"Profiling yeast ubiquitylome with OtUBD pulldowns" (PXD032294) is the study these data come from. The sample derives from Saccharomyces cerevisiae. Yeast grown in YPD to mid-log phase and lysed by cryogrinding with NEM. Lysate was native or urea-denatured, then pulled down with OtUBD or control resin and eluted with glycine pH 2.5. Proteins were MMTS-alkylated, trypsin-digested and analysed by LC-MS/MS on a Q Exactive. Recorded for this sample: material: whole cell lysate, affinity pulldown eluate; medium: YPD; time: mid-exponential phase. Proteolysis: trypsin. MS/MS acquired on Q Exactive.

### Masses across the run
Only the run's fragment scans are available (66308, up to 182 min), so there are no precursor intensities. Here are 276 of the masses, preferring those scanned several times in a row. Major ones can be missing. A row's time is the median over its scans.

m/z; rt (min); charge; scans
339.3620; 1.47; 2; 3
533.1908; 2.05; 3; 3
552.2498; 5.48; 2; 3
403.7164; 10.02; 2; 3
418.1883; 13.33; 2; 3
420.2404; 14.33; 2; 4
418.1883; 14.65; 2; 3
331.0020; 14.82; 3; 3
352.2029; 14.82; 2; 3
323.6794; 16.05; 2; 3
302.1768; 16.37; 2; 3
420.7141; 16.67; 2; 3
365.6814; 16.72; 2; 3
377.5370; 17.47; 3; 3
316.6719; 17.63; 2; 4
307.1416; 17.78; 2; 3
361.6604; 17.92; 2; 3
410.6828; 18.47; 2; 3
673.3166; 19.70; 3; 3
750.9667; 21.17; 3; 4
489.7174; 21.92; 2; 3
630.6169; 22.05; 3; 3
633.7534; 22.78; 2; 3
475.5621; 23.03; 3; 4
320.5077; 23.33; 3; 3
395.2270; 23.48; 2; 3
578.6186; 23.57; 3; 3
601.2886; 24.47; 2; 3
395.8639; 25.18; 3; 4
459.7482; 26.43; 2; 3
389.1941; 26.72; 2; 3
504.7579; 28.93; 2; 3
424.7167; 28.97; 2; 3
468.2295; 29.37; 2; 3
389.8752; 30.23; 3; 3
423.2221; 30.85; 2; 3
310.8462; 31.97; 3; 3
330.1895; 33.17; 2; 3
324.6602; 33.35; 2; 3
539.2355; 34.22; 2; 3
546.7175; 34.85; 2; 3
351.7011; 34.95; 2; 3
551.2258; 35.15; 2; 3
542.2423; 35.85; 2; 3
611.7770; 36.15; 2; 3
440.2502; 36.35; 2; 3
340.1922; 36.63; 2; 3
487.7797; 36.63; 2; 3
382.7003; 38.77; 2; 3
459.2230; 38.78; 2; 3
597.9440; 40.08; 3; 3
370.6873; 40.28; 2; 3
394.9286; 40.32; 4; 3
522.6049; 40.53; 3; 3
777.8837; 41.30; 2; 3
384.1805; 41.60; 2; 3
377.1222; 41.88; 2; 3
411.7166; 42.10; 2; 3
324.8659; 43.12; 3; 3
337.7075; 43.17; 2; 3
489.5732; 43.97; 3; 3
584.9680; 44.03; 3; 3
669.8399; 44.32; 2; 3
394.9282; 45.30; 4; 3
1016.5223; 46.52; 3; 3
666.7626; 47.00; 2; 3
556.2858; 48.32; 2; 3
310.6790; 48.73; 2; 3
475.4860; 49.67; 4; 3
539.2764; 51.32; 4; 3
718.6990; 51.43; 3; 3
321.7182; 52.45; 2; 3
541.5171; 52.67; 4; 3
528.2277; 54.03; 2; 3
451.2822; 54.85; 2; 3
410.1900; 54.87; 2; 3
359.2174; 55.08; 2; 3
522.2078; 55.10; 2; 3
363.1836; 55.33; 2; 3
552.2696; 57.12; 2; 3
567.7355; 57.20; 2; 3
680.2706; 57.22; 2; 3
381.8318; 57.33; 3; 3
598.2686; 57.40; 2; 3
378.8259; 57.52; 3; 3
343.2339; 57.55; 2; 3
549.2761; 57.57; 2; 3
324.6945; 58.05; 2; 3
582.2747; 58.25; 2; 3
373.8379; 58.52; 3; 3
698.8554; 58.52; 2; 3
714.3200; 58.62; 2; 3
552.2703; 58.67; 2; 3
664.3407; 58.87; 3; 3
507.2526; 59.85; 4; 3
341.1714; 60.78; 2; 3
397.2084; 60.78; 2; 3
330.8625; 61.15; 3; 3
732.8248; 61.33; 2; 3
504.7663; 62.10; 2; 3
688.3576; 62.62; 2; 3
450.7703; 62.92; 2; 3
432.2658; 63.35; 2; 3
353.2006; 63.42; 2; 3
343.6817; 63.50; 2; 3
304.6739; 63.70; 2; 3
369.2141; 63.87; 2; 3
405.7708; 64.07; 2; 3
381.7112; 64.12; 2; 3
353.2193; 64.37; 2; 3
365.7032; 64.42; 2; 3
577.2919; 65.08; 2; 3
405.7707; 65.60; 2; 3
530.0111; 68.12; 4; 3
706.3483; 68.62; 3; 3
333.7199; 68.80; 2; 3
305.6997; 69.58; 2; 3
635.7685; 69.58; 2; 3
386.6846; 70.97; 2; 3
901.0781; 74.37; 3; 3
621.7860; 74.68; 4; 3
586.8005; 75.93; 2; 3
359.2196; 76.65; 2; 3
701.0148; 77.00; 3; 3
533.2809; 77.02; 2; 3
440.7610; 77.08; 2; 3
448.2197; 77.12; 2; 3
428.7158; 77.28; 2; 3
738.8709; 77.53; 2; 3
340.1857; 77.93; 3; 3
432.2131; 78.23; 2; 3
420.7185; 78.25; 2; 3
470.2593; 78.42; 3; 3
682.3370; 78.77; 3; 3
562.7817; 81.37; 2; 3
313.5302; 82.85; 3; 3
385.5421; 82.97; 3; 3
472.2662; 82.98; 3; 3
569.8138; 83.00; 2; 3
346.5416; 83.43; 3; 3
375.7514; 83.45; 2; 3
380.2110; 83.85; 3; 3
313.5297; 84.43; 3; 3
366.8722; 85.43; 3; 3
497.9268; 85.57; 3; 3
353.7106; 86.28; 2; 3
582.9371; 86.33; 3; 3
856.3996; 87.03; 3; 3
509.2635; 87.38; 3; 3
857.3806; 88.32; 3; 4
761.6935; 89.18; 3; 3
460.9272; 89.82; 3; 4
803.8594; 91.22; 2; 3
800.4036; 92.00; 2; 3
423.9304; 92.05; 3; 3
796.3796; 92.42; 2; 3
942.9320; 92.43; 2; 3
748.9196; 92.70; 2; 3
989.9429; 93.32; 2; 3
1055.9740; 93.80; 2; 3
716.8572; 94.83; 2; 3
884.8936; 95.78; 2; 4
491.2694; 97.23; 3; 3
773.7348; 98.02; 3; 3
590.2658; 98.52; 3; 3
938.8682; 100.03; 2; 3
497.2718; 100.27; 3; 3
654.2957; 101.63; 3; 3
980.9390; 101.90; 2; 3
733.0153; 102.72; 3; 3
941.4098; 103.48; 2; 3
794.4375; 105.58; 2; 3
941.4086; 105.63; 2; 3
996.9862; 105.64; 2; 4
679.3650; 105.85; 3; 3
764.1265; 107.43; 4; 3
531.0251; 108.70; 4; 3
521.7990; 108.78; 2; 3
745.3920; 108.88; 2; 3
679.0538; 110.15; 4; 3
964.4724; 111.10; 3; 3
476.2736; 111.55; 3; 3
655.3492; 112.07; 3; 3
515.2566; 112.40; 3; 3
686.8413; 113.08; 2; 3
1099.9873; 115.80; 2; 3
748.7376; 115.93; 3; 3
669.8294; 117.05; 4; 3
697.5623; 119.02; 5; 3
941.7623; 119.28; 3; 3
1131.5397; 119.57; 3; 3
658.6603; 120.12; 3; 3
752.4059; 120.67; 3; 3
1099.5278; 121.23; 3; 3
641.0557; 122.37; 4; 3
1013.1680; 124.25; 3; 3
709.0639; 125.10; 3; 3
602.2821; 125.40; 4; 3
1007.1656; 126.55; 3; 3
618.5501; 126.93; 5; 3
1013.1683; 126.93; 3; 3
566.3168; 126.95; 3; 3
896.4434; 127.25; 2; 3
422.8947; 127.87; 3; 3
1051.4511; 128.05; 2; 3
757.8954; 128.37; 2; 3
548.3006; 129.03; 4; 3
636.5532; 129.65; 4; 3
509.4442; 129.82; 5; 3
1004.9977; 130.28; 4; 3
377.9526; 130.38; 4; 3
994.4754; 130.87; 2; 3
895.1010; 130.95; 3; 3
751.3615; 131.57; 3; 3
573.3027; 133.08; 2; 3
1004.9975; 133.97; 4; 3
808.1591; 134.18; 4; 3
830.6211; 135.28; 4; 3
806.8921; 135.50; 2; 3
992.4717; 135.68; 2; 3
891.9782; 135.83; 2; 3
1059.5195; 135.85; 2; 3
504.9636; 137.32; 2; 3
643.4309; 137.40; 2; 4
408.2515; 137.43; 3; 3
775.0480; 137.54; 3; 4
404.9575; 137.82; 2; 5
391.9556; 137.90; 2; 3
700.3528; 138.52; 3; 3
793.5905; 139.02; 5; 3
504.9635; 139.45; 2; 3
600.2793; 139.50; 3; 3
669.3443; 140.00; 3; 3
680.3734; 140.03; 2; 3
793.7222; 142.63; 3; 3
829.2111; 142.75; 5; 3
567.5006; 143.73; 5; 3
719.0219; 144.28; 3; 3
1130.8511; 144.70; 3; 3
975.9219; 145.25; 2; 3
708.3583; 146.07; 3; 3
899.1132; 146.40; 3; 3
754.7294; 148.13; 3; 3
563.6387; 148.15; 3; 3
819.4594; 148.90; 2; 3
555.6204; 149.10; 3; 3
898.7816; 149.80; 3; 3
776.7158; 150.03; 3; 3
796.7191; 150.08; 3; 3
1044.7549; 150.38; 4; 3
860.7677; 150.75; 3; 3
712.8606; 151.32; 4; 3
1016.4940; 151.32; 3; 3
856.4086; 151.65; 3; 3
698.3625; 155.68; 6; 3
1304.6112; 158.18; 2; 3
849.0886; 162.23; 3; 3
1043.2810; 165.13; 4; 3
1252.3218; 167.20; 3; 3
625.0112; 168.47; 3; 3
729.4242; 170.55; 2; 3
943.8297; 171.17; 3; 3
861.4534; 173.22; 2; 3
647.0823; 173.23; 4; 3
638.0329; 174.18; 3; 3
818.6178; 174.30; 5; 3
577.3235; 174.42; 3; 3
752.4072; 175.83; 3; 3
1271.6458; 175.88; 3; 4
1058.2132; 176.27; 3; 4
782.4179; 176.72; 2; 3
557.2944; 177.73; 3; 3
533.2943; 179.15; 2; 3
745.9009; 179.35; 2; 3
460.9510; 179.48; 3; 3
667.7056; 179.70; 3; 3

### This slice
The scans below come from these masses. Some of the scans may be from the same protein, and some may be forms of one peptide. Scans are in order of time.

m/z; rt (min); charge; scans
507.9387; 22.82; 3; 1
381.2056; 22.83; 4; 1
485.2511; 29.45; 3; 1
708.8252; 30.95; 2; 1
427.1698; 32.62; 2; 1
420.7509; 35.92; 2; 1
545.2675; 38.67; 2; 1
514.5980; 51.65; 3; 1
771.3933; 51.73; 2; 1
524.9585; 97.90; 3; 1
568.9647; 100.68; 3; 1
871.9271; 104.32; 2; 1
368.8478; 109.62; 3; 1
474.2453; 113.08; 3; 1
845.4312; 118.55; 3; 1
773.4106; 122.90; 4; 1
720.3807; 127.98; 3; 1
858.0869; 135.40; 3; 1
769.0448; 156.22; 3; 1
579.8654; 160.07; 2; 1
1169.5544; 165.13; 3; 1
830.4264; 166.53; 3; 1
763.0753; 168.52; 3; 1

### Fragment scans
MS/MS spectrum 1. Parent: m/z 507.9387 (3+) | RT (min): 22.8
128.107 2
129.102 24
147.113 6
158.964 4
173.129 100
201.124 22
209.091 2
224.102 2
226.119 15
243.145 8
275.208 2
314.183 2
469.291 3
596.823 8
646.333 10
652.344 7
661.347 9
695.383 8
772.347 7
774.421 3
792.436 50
Assignment: SLESANKPPEGHKK - almost certain
Marked peaks:
  147.113 y1
  275.208 y2
  469.291 y4
  695.383 y6
  792.436 y7
  596.823 y11²⁺
  661.347 y12²⁺
  201.124 b2
  129.102 y1-H2O
  774.421 y7-H2O
  652.344 y12-H2O²⁺
  173.129 a2
  243.145 int NK
  314.183 int ANK
  646.333 int PPEGHK

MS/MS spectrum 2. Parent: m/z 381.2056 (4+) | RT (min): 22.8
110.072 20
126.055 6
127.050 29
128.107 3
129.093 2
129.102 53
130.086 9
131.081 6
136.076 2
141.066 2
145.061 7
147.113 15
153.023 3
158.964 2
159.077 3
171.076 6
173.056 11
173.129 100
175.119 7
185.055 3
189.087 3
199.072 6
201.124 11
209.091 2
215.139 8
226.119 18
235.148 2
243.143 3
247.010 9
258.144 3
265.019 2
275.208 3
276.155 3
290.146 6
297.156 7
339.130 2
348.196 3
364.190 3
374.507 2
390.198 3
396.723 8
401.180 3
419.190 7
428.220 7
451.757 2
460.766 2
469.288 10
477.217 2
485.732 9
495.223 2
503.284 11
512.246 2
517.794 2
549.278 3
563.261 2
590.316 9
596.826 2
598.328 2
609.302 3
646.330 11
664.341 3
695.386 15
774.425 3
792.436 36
Same neutral mass as scan 1, at another charge and at about the same time. Recurring here: scan 1's b2, y1, y2, y4, y6, y7 and y11²⁺.
Assignment: SLESANKPPEGHKK - almost certain
Marked peaks:
  147.113 y1
  275.208 y2
  469.288 y4
  235.148 y4²⁺
  598.328 y5
  695.386 y6
  348.196 y6²⁺
  792.436 y7
  396.723 y7²⁺
  460.766 y8²⁺
  517.794 y9²⁺
  596.826 y11²⁺
  201.124 b2
  129.102 y1-H2O
  130.086 y1-NH3
  774.425 y7-H2O
  173.129 a2
  131.081 int SA-CO
  141.066 int SA-H2O
  159.077 int SA
  243.143 int NK
  549.278 int PEGHK
  646.330 int PPEGHK
  110.072 imm H

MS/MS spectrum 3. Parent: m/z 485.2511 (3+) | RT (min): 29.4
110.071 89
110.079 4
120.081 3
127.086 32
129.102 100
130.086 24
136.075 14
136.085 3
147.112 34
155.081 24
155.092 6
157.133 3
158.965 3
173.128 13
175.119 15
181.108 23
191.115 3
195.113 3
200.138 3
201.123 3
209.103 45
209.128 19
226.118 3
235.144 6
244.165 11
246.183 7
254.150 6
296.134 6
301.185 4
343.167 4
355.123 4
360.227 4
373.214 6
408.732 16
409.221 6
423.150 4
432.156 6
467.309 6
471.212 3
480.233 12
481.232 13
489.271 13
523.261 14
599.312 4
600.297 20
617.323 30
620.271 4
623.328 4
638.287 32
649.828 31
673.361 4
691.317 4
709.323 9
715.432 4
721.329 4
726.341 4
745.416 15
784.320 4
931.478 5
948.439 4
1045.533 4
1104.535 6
Assignment: HASINDAKQENVK - almost certain
Marked peaks:
  147.112 y1
  246.183 y2
  360.227 y3
  489.271 y4
  617.323 y5
  745.416 y6
  373.214 y6²⁺
  408.732 y7²⁺
  931.478 y8
  1045.533 y9
  623.328 y11²⁺
  209.103 b2
  296.134 b3
  409.221 b4
  523.261 b5
  638.287 b6
  709.323 b7
  129.102 y1-H2O
  130.086 y1-NH3
  599.312 y5-H2O
  600.297 y5-NH3
  649.828 y12-H2O²⁺
  620.271 b6-H2O
  691.317 b7-H2O
  948.439 b9-NH3
  181.108 a2
  173.128 int SI-CO
  200.138 int AK
  201.123 int SI
  110.071 imm H

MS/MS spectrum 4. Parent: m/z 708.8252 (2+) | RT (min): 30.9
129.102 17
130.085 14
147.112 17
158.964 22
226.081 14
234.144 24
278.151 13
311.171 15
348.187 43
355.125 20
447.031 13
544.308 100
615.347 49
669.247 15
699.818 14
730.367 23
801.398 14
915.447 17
Assignment: QNEENADAPVNSK selected as M+1 - almost certain
Marked peaks:
  147.112 y1
  234.144 y2
  348.187 y3
  544.308 y5
  615.347 y6
  730.367 y7
  801.398 y8
  915.447 y9
  129.102 y1-H2O
  130.085 y1-NH3
  226.081 b2-NH3
  355.125 b3-NH3
  669.247 b6-NH3
  699.818 parent-NH3²⁺
  311.171 int PVN

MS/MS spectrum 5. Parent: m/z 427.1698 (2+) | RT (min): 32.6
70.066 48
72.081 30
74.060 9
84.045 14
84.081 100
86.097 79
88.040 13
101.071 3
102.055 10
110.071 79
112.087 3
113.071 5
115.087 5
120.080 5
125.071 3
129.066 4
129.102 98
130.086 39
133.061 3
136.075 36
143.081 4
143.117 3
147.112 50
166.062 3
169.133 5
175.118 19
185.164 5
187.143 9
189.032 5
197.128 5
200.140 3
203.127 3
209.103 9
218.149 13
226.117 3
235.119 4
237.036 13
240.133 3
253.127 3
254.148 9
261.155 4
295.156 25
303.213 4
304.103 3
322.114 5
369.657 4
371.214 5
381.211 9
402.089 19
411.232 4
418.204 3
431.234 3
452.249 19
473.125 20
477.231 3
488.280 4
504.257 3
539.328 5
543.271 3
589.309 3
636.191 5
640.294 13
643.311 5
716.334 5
Assignment: DC[Methylthio]HAYAK - almost certain
Marked peaks:
  147.112 y1
  218.149 y2
  381.211 y3
  452.249 y4
  589.309 y5
  295.156 y5²⁺
  369.657 y6²⁺
  402.089 b3
  473.125 b4
  636.191 b5
  129.102 y1-H2O
  130.086 y1-NH3
  200.140 y2-H2O
  88.040 a1
  237.036 a2
  84.081 imm K-NH3
  110.071 imm H
  136.075 imm Y

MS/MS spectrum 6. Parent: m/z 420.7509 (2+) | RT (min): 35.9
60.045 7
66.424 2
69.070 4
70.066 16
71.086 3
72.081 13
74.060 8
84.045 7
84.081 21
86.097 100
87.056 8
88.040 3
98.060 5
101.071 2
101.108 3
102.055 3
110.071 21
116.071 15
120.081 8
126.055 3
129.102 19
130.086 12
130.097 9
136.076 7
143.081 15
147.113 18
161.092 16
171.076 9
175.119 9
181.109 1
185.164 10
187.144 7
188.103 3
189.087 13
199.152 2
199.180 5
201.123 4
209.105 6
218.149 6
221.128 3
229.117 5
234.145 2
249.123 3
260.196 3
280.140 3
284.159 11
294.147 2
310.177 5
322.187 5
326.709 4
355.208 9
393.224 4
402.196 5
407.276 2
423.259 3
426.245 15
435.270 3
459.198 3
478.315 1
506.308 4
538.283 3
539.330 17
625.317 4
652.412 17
Assignment: STLLAHAK - almost certain
Marked peaks:
  147.113 y1
  218.149 y2
  355.208 y3
  426.245 y4
  539.330 y5
  652.412 y6
  326.709 y6²⁺
  189.087 b2
  129.102 y1-H2O
  130.086 y1-NH3
  201.123 y2-NH3
  171.076 b2-H2O
  284.159 b3-H2O
  60.045 a1
  161.092 a2
  181.109 int AH-CO
  209.105 int AH
  280.140 int AHA
  322.187 int LAH
  393.224 int LAHA
  435.270 int LLAH
  74.060 imm T
  84.081 imm K-NH3
  86.097 imm L/I
  101.108 imm K
  110.071 imm H

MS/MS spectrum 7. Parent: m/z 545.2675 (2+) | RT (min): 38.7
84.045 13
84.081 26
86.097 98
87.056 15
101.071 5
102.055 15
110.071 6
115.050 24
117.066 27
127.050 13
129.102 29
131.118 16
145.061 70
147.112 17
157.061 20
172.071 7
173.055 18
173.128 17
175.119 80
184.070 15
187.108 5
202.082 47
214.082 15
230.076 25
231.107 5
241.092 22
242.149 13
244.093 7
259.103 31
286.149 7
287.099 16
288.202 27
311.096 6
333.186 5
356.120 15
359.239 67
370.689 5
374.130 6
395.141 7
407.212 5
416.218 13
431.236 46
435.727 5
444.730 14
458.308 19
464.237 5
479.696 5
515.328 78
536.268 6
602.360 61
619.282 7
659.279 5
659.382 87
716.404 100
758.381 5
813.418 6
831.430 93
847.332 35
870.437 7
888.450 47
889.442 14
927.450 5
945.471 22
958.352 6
Assignment: SGGGN[Deamidated]GGSGVAIR - almost certain
Marked peaks:
  175.119 y1
  288.202 y2
  359.239 y3
  458.308 y4
  515.328 y5
  602.360 y6
  659.382 y7
  716.404 y8
  831.430 y9
  416.218 y9²⁺
  888.450 y10
  444.730 y10²⁺
  945.471 y11
  145.061 b2
  202.082 b3
  259.103 b4
  374.130 b5
  813.418 y9-H2O
  407.212 y9-H2O²⁺
  870.437 y10-H2O
  435.727 y10-H2O²⁺
  464.237 y11-H2O²⁺
  127.050 b2-H2O
  184.070 b3-H2O
  241.092 b4-H2O
  356.120 b5-H2O
  117.066 a2
  231.107 a4
  87.056 int GG-CO
  115.050 int GG
  172.071 int GGG
  173.055 int GN[Deamidated]
  230.076 int GGN[Deamidated]
  287.099 int GGGN[Deamidated]
  86.097 imm L/I

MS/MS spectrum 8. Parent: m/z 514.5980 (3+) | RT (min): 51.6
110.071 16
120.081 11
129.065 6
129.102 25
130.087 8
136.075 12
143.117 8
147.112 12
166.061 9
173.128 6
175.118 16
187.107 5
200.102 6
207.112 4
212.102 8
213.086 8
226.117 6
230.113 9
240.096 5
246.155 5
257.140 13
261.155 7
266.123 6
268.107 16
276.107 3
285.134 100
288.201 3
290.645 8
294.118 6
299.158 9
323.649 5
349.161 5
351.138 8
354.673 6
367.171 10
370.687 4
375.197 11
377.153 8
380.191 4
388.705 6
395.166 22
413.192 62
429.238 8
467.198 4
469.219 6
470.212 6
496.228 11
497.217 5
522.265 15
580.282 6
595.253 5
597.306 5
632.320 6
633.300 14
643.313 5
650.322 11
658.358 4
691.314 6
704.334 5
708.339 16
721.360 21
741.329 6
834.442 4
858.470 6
Assignment: LSHNQQLAQFNNK - almost certain
Marked peaks:
  147.112 y1
  261.155 y2
  375.197 y3
  522.265 y4
  650.322 y5
  721.360 y6
  834.442 y7
  580.282 b5
  290.645 b5²⁺
  708.339 b6
  354.673 b6²⁺
  129.102 y1-H2O
  130.087 y1-NH3
  633.300 y5-NH3
  704.334 y6-NH3
  691.314 b6-NH3
  173.128 a2
  467.198 int SHNQ
  110.071 imm H
  120.081 imm F

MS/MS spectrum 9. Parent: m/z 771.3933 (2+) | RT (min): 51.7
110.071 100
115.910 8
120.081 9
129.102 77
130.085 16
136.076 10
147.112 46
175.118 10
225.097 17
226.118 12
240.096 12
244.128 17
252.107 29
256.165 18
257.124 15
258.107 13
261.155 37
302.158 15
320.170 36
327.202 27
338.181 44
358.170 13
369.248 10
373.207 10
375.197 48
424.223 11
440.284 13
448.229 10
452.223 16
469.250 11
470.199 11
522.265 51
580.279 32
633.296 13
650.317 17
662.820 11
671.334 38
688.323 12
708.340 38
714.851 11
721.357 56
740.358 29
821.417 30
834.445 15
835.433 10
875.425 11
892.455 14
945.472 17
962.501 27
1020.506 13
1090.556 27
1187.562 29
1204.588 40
Same neutral mass as scan 8, in a different charge state and at about the same time. Recurring here: scan 8's b6, y1, y2, y3, y4, y5, y6 and y7.
Assignment: LSHNQQLAQFNNK - almost certain
Marked peaks:
  147.112 y1
  261.155 y2
  375.197 y3
  522.265 y4
  650.317 y5
  721.357 y6
  834.445 y7
  962.501 y8
  1090.556 y9
  1204.588 y10
  671.334 y11²⁺
  714.851 y12²⁺
  338.181 b3
  452.223 b4
  580.279 b5
  708.340 b6
  821.417 b7
  892.455 b8
  1020.506 b9
  129.102 y1-H2O
  130.085 y1-NH3
  244.128 y2-NH3
  358.170 y3-NH3
  633.296 y5-NH3
  945.472 y8-NH3
  1187.562 y10-NH3
  662.820 y11-NH3²⁺
  320.170 b3-H2O
  875.425 b8-NH3
  225.097 int SH
  252.107 int HN
  257.124 int QQ
  110.071 imm H
  120.081 imm F

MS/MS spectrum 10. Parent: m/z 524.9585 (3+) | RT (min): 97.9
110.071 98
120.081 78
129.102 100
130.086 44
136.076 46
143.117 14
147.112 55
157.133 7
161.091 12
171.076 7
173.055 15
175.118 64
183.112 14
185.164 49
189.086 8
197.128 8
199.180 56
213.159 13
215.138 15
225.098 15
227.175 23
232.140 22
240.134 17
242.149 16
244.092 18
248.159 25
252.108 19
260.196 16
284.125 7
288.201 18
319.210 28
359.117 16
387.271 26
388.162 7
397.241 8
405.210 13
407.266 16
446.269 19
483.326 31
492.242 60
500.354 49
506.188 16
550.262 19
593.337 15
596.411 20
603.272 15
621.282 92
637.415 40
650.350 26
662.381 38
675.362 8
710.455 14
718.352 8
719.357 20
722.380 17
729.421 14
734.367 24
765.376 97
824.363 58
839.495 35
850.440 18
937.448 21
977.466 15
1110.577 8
Assignment: KQLLINELESTER - almost certain
Marked peaks:
  175.118 y1
  405.210 y3
  492.242 y4
  621.282 y5
  734.367 y6
  483.326 b4
  596.411 b5
  710.455 b6
  839.495 b7
  603.272 y5-H2O
  650.350 y11-NH3²⁺
  240.134 b2-NH3
  120.081 b2-H2O²⁺

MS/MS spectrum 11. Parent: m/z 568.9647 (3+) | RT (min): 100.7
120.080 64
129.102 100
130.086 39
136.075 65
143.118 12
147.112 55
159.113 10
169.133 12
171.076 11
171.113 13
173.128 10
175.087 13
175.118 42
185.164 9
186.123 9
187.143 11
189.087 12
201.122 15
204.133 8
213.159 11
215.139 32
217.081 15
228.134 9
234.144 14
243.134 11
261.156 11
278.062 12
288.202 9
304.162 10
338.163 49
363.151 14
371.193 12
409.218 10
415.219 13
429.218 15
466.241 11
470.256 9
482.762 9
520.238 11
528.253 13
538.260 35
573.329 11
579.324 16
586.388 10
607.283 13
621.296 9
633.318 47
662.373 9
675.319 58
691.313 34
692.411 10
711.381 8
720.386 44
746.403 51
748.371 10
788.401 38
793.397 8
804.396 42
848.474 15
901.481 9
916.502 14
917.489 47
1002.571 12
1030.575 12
Assignment: AGRNEYILLHEFSR - almost certain
Marked peaks:
  175.118 y1
  409.218 y3
  538.260 y4
  675.319 y5
  338.163 y5²⁺
  788.401 y6
  901.481 y7
  528.253 b5
  691.313 b6
  804.396 b7
  917.489 b8
  520.238 int NEYI
  120.080 imm F
  136.075 imm Y

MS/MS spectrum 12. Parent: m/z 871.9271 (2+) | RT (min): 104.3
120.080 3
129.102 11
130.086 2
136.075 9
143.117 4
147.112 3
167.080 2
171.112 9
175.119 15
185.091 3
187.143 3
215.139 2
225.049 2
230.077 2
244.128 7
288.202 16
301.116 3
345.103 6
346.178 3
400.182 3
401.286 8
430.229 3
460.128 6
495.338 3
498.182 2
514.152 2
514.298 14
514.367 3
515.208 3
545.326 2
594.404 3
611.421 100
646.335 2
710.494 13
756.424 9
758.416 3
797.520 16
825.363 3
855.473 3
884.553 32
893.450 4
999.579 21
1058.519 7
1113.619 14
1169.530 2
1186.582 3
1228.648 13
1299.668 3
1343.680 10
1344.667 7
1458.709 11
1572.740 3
Assignment: VANDDDNDSSVPLIIR - almost certain
Marked peaks:
  175.119 y1
  288.202 y2
  401.286 y3
  514.367 y4
  611.421 y5
  710.494 y6
  797.520 y7
  884.553 y8
  999.579 y9
  1113.619 y10
  1228.648 y11
  1343.680 y12
  1458.709 y13
  1572.740 y14
  171.112 b2
  400.182 b4
  515.208 b5
  498.182 b5-NH3
  143.117 a2
  230.077 int ND
  301.116 int AND
  345.103 int NDD
  460.128 int NDDD

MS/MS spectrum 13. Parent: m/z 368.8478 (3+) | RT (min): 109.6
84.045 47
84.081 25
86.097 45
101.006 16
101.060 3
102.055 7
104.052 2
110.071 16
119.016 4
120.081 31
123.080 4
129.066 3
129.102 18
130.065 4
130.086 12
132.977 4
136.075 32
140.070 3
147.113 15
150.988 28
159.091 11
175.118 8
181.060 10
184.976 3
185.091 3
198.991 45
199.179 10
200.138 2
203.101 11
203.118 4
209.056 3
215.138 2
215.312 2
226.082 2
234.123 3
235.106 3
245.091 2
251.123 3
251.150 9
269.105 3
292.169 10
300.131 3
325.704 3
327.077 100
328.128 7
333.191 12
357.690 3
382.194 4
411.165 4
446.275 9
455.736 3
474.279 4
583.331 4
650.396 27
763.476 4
Assignment: ENFMHLWK - almost certain
Marked peaks:
  147.113 y1
  333.191 y2
  446.275 y3
  583.331 y4
  292.169 y4²⁺
  357.690 y5²⁺
  129.102 y1-H2O
  130.086 y1-NH3
  226.082 b2-H2O
  102.055 a1
  84.045 imm E-H2O
  84.081 imm K-NH3
  86.097 imm L/I
  104.052 imm M
  110.071 imm H
  120.081 imm F
  159.091 imm W

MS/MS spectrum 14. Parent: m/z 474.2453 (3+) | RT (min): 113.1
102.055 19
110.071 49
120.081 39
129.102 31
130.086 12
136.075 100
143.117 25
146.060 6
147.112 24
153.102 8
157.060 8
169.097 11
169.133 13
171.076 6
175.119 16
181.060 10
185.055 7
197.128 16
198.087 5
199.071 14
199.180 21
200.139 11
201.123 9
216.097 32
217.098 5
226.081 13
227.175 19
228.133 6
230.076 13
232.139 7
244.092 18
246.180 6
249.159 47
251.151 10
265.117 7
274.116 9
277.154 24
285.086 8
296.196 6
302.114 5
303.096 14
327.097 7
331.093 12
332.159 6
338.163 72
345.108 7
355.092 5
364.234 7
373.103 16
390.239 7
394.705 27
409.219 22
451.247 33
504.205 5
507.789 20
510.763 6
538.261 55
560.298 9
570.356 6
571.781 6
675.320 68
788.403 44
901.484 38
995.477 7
Compared with scan 11, the neutral mass is about 284.16 Da lighter. Shared peaks include that scan's y1, y3, y4, y5, y5²⁺, y6 and y7. Moved by the same mass: that scan's b5 to 244.092 (b2 here).
Assignment: NEYILLHEFSR - almost certain
Marked peaks:
  175.119 y1
  409.219 y3
  538.261 y4
  675.320 y5
  338.163 y5²⁺
  788.403 y6
  394.705 y6²⁺
  901.484 y7
  451.247 y7²⁺
  507.789 y8²⁺
  244.092 b2
  226.081 b2-H2O
  995.477 b8-NH3
  571.781 b9-NH3²⁺
  216.097 a2
  199.180 int IL-CO
  227.175 int IL
  249.159 int YI-CO
  251.151 int LH
  277.154 int YI
  364.234 int LLH
  390.239 int YIL
  102.055 imm E
  110.071 imm H
  120.081 imm F
  136.075 imm Y

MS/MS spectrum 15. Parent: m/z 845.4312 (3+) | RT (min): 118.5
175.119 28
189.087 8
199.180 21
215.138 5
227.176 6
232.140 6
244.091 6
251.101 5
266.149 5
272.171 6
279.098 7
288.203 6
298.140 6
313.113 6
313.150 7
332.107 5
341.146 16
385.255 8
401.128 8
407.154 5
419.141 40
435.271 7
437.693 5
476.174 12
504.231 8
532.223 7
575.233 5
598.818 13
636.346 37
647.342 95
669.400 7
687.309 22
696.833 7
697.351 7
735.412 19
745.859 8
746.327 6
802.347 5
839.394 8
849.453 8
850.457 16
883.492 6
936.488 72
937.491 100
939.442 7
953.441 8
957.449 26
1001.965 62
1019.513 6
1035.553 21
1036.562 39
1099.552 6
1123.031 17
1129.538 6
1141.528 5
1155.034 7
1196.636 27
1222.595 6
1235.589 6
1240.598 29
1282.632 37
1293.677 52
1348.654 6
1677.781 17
Assignment: NKEDIDELPSVPPSEVDQGVLPR selected as M+1 - highly likely
Marked peaks:
  175.119 y1
  272.171 y2
  385.255 y3
  669.400 y6
  883.492 y8
  1196.636 y11
  598.818 y11²⁺
  1293.677 y12
  647.342 y12²⁺
  957.449 b8
  1141.528 b10
  1240.598 b11
  939.442 b8-H2O
  1222.595 b11-H2O
  1123.031 b21-NH3²⁺

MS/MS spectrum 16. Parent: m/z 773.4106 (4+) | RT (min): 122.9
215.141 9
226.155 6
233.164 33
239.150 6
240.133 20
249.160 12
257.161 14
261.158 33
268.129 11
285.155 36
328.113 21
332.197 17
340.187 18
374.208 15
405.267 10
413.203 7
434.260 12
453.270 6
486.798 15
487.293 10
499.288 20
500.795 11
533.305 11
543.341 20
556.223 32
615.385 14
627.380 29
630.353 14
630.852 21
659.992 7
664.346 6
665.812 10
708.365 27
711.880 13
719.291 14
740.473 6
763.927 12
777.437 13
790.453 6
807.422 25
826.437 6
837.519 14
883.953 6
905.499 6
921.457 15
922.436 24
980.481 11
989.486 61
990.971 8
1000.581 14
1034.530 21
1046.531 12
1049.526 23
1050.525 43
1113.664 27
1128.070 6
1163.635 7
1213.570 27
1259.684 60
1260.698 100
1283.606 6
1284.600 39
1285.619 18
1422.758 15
Assignment: KQELKPIYLPDDLDYPKEQLTESSIK - almost certain
Marked peaks:
  434.260 y4
  664.346 y6
  777.437 y7
  905.499 y8
  1034.530 y9
  1259.684 y11
  630.353 y11²⁺
  1422.758 y12
  711.880 y12²⁺
  989.486 y17²⁺
  659.992 y17³⁺
  257.161 b2
  499.288 b4
  627.380 b5
  837.519 b7
  1000.581 b8
  500.795 b8²⁺
  1113.664 b9
  980.481 y17-H2O²⁺
  239.150 b2-H2O
  240.133 b2-NH3
  826.437 b14-NH3²⁺
  328.113 int PDD
  374.208 int PIY
  487.293 int PIYL
  556.223 int PDDLD
  719.291 int PDDLDY
  630.852 y11²⁺+i

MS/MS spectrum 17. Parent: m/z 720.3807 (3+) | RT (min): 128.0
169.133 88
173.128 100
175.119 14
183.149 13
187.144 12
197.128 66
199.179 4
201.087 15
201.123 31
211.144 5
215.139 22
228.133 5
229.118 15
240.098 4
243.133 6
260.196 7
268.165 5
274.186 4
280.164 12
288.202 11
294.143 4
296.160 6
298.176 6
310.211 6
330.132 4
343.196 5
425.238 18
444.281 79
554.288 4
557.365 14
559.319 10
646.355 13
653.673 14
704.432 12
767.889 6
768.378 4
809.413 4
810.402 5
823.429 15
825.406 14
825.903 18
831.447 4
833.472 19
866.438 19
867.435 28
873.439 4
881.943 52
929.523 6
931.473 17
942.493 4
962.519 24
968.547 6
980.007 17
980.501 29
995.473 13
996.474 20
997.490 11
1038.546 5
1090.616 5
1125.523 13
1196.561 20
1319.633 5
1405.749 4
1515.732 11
Assignment: SLPVIDESNNKEEFLPSLK - almost certain
Marked peaks:
  260.196 y2
  444.281 y4
  557.365 y5
  704.432 y6
  833.472 y7
  962.519 y8
  1090.616 y9
  767.889 y13²⁺
  825.406 y14²⁺
  881.943 y15²⁺
  931.473 y16²⁺
  980.007 y17²⁺
  653.673 y17³⁺
  201.123 b2
  298.176 b3
  873.439 y15-NH3²⁺
  280.164 b3-H2O
  173.128 a2
  169.133 int PV-CO
  183.149 int LP-CO
  197.128 int PV
  211.144 int LP
  229.118 int ID
  310.211 int LPV
  425.238 int PVID
  825.903 y14²⁺+i
  980.501 y17²⁺+i

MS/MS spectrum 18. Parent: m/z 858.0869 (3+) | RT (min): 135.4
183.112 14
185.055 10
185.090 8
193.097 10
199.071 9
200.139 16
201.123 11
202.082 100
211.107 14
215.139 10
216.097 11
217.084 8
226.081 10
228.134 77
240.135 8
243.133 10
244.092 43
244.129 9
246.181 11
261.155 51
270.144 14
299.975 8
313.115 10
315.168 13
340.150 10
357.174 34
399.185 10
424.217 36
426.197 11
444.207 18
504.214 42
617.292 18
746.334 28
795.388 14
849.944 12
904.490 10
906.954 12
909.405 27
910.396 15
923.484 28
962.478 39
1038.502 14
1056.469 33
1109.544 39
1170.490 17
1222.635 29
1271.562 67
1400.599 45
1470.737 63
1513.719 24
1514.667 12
Assignment: INESWQDNITFIADKEEIYNK selected as M+2 - almost certain
Marked peaks:
  261.155 y2
  424.217 y3
  795.388 y6
  923.484 y7
  1038.502 y8
  1109.544 y9
  1222.635 y10
  1470.737 y12
  906.954 y15²⁺
  228.134 b2
  357.174 b3
  444.207 b4
  244.129 y2-NH3
  962.478 y16-NH3²⁺
  211.107 b2-NH3
  340.150 b3-NH3
  426.197 b4-H2O
  200.139 a2
  215.139 int IT
  216.097 int NE-CO
  226.081 int NE-H2O
  243.133 int EI
  244.092 int NE
  315.168 int ADK

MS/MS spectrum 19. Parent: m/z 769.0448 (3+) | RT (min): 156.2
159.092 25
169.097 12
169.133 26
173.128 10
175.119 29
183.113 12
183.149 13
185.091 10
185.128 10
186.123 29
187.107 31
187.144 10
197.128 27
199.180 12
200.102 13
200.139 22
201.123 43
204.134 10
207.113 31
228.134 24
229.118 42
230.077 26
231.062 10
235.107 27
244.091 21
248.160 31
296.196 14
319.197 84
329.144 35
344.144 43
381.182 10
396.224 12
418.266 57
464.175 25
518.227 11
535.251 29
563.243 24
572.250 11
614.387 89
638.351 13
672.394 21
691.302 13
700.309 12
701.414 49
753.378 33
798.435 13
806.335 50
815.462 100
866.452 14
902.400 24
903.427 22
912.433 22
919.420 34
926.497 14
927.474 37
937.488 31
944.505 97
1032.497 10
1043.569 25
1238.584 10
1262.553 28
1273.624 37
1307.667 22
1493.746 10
Assignment: YANDVQDLLDDVENSPVVATK - almost certain
Marked peaks:
  248.160 y2
  319.197 y3
  418.266 y4
  614.387 y6
  701.414 y7
  815.462 y8
  944.505 y9
  1043.569 y10
  1273.624 y12
  235.107 b2
  464.175 b4
  563.243 b5
  691.302 b6
  806.335 b7
  919.420 b8
  1032.497 b9
  1262.553 b11
  201.123 y4-NH3²⁺
  798.435 y8-NH3
  926.497 y9-H2O
  927.474 y9-NH3
  207.113 a2
  535.251 a5
  169.133 int PV-CO
  185.091 int SP
  197.128 int PV
  200.139 int VQ-CO
  228.134 int VQ
  229.118 int DL
  230.077 int ND
  231.062 int DD
  244.091 int QD
  296.196 int PVV
  329.144 int NDV
  344.144 int LDD

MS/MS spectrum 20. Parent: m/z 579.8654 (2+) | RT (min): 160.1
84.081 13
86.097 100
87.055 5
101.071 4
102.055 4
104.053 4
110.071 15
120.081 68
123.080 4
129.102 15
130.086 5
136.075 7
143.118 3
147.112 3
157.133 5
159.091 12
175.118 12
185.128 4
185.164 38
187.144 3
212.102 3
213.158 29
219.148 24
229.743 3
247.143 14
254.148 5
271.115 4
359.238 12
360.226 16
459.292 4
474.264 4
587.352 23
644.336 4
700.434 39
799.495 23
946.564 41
Assignment: LVFVIIDALR - almost certain
Marked peaks:
  175.118 y1
  359.238 y3
  474.264 y4
  587.352 y5
  700.434 y6
  799.495 y7
  946.564 y8
  213.158 b2
  360.226 b3
  459.292 b4
  185.164 a2
  157.133 int AL-CO
  185.128 int AL
  219.148 int VF-CO
  247.143 int VF
  86.097 imm L/I
  120.081 imm F

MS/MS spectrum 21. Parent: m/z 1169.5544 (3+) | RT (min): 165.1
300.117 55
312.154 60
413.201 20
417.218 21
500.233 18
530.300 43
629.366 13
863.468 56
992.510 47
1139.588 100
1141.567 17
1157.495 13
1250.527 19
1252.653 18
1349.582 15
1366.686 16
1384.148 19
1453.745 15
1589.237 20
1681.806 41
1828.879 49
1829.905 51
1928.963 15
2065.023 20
Assignment: DTIPSDLSSDTFYHVFGGNSNIFESFVIQNR - highly likely
Marked peaks:
  417.218 y3
  530.300 y4
  629.366 y5
  863.468 y7
  992.510 y8
  1139.588 y9
  1252.653 y10
  1366.686 y11
  1453.745 y12
  1681.806 y15
  1828.879 y16
  2065.023 y18
  1589.237 y28²⁺
  312.154 b3-H2O
  300.117 int PSD
  413.201 int IPSD
  500.233 int PSDLS

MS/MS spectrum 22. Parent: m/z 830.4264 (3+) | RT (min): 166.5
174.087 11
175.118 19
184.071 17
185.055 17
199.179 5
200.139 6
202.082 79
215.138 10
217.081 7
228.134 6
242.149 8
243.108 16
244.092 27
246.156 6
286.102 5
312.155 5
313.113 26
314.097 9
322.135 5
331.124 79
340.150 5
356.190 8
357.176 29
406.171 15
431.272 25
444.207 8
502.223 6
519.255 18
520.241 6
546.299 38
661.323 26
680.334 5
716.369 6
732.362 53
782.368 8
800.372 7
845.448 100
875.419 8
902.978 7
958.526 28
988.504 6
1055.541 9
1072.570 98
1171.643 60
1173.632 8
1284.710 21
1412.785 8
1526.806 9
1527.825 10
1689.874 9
Assignment: NSEIDQLYNQLVNILADDQKR - almost certain
Marked peaks:
  175.118 y1
  431.272 y3
  546.299 y4
  661.323 y5
  732.362 y6
  845.448 y7
  958.526 y8
  1072.570 y9
  1171.643 y10
  1284.710 y11
  1412.785 y12
  1526.806 y13
  1689.874 y14
  202.082 b2
  331.124 b3
  444.207 b4
  800.372 b7
  1055.541 y9-NH3
  184.071 b2-H2O
  185.055 b2-NH3
  313.113 b3-H2O
  314.097 b3-NH3
  782.368 b7-H2O
  174.087 a2
  200.139 int NI-CO
  217.081 int SE
  228.134 int NI
  242.149 int QL
  243.108 int NQ
  244.092 int DQ
  356.190 int NQL
  357.176 int IDQ
  406.171 int YNQ
  519.255 int QLYN
  520.241 int DQLY

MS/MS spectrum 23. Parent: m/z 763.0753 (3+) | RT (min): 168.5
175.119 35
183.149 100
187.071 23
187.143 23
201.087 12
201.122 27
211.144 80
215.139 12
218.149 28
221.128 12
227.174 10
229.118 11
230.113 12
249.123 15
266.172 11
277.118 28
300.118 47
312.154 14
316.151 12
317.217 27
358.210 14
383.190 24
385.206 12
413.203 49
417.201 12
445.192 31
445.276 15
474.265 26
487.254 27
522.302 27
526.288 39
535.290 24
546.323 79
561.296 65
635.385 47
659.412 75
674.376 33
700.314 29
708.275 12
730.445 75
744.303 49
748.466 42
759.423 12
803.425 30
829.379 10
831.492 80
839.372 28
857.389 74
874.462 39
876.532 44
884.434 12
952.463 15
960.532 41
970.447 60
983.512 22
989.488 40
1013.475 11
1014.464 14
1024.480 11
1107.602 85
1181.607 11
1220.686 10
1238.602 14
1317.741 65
Assignment: LSDEPSDIIPLFETAITQVAK - almost certain
Marked peaks:
  218.149 y2
  317.217 y3
  445.276 y4
  546.323 y5
  659.412 y6
  730.445 y7
  831.492 y8
  960.532 y9
  1107.602 y10
  1220.686 y11
  1317.741 y12
  201.122 b2
  316.151 b3
  445.192 b4
  744.303 b7
  857.389 b8
  839.372 b8-H2O
  952.463 b9-H2O
  300.118 int PSD
  358.210 int PLF
  413.203 int PSDI
  487.254 int PLFE
  526.288 int PSDII

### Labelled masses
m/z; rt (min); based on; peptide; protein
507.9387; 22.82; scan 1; SLESANKPPEGHKK; SKI3
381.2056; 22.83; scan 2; SLESANKPPEGHKK; SKI3
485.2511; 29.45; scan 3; HASINDAKQENVK; SKI3
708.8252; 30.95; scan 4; QNEENADAPVNSK selected as M+1; POL1
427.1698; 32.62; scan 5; DC[Methylthio]HAYAK; PAM17
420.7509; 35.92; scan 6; STLLAHAK; POL1
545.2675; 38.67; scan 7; SGGGN[Deamidated]GGSGVAIR; MCM5
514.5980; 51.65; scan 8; LSHNQQLAQFNNK; PAM17
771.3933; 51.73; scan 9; LSHNQQLAQFNNK; PAM17
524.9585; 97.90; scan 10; KQLLINELESTER; MCM5
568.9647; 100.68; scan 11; AGRNEYILLHEFSR; POL1
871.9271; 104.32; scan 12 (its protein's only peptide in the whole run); VANDDDNDSSVPLIIR; VPS52 (rests on one peptide)
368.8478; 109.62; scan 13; ENFMHLWK; LAS21
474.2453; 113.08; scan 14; NEYILLHEFSR; POL1
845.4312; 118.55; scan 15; NKEDIDELPSVPPSEVDQGVLPR selected as M+1; POL1
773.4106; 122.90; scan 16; KQELKPIYLPDDLDYPKEQLTESSIK; POL1
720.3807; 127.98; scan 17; SLPVIDESNNKEEFLPSLK; RIX1
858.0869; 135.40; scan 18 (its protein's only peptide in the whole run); INESWQDNITFIADKEEIYNK selected as M+2; VPS52 (rests on one peptide)
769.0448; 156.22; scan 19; YANDVQDLLDDVENSPVVATK; POL1
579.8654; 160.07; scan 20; LVFVIIDALR; LAS21
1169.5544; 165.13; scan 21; DTIPSDLSSDTFYHVFGGNSNIFESFVIQNR; POL1
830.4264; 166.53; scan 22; NSEIDQLYNQLVNILADDQKR; SKI3
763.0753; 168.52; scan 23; LSDEPSDIIPLFETAITQVAK; MCM5

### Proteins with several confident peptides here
- Scans 1, 2, 3 and 22: 3 peptides of Superkiller protein 3 (SKI3, P17883). These scans cover residues 217-237, 336-349 and 598-610 of its 1432 residues.
- Scans 4, 6, 11, 14, 15, 16, 19 and 21: 8 peptides of DNA polymerase alpha catalytic subunit A (POL1, P13382). These scans cover residues 121-128, 226-246, 460-490, 794-807, 827-839, 886-908 and 1403-1428 of its 1468 residues.
- Scans 5, 8 and 9: 2 peptides of Presequence translocated-associated motor subunit PAM17, mitochondrial (PAM17, P36147). These scans cover residues 129-141 and 185-191 of its 197 residues.
- Scans 7, 10 and 23: 3 peptides of Minichromosome maintenance protein 5 (MCM5, P29496). These scans cover residues 79-99, 312-324 and 631-643 of its 775 residues.
- Scans 12 and 18: 2 peptides of Vacuolar protein sorting-associated protein 52 (VPS52, P39904). These scans cover residues 141-161 and 610-625 of its 641 residues.
- Scans 13 and 20: 2 peptides of GPI ethanolamine phosphate transferase 2 (LAS21, P40367). These scans cover residues 54-63 and 359-366 of its 830 residues.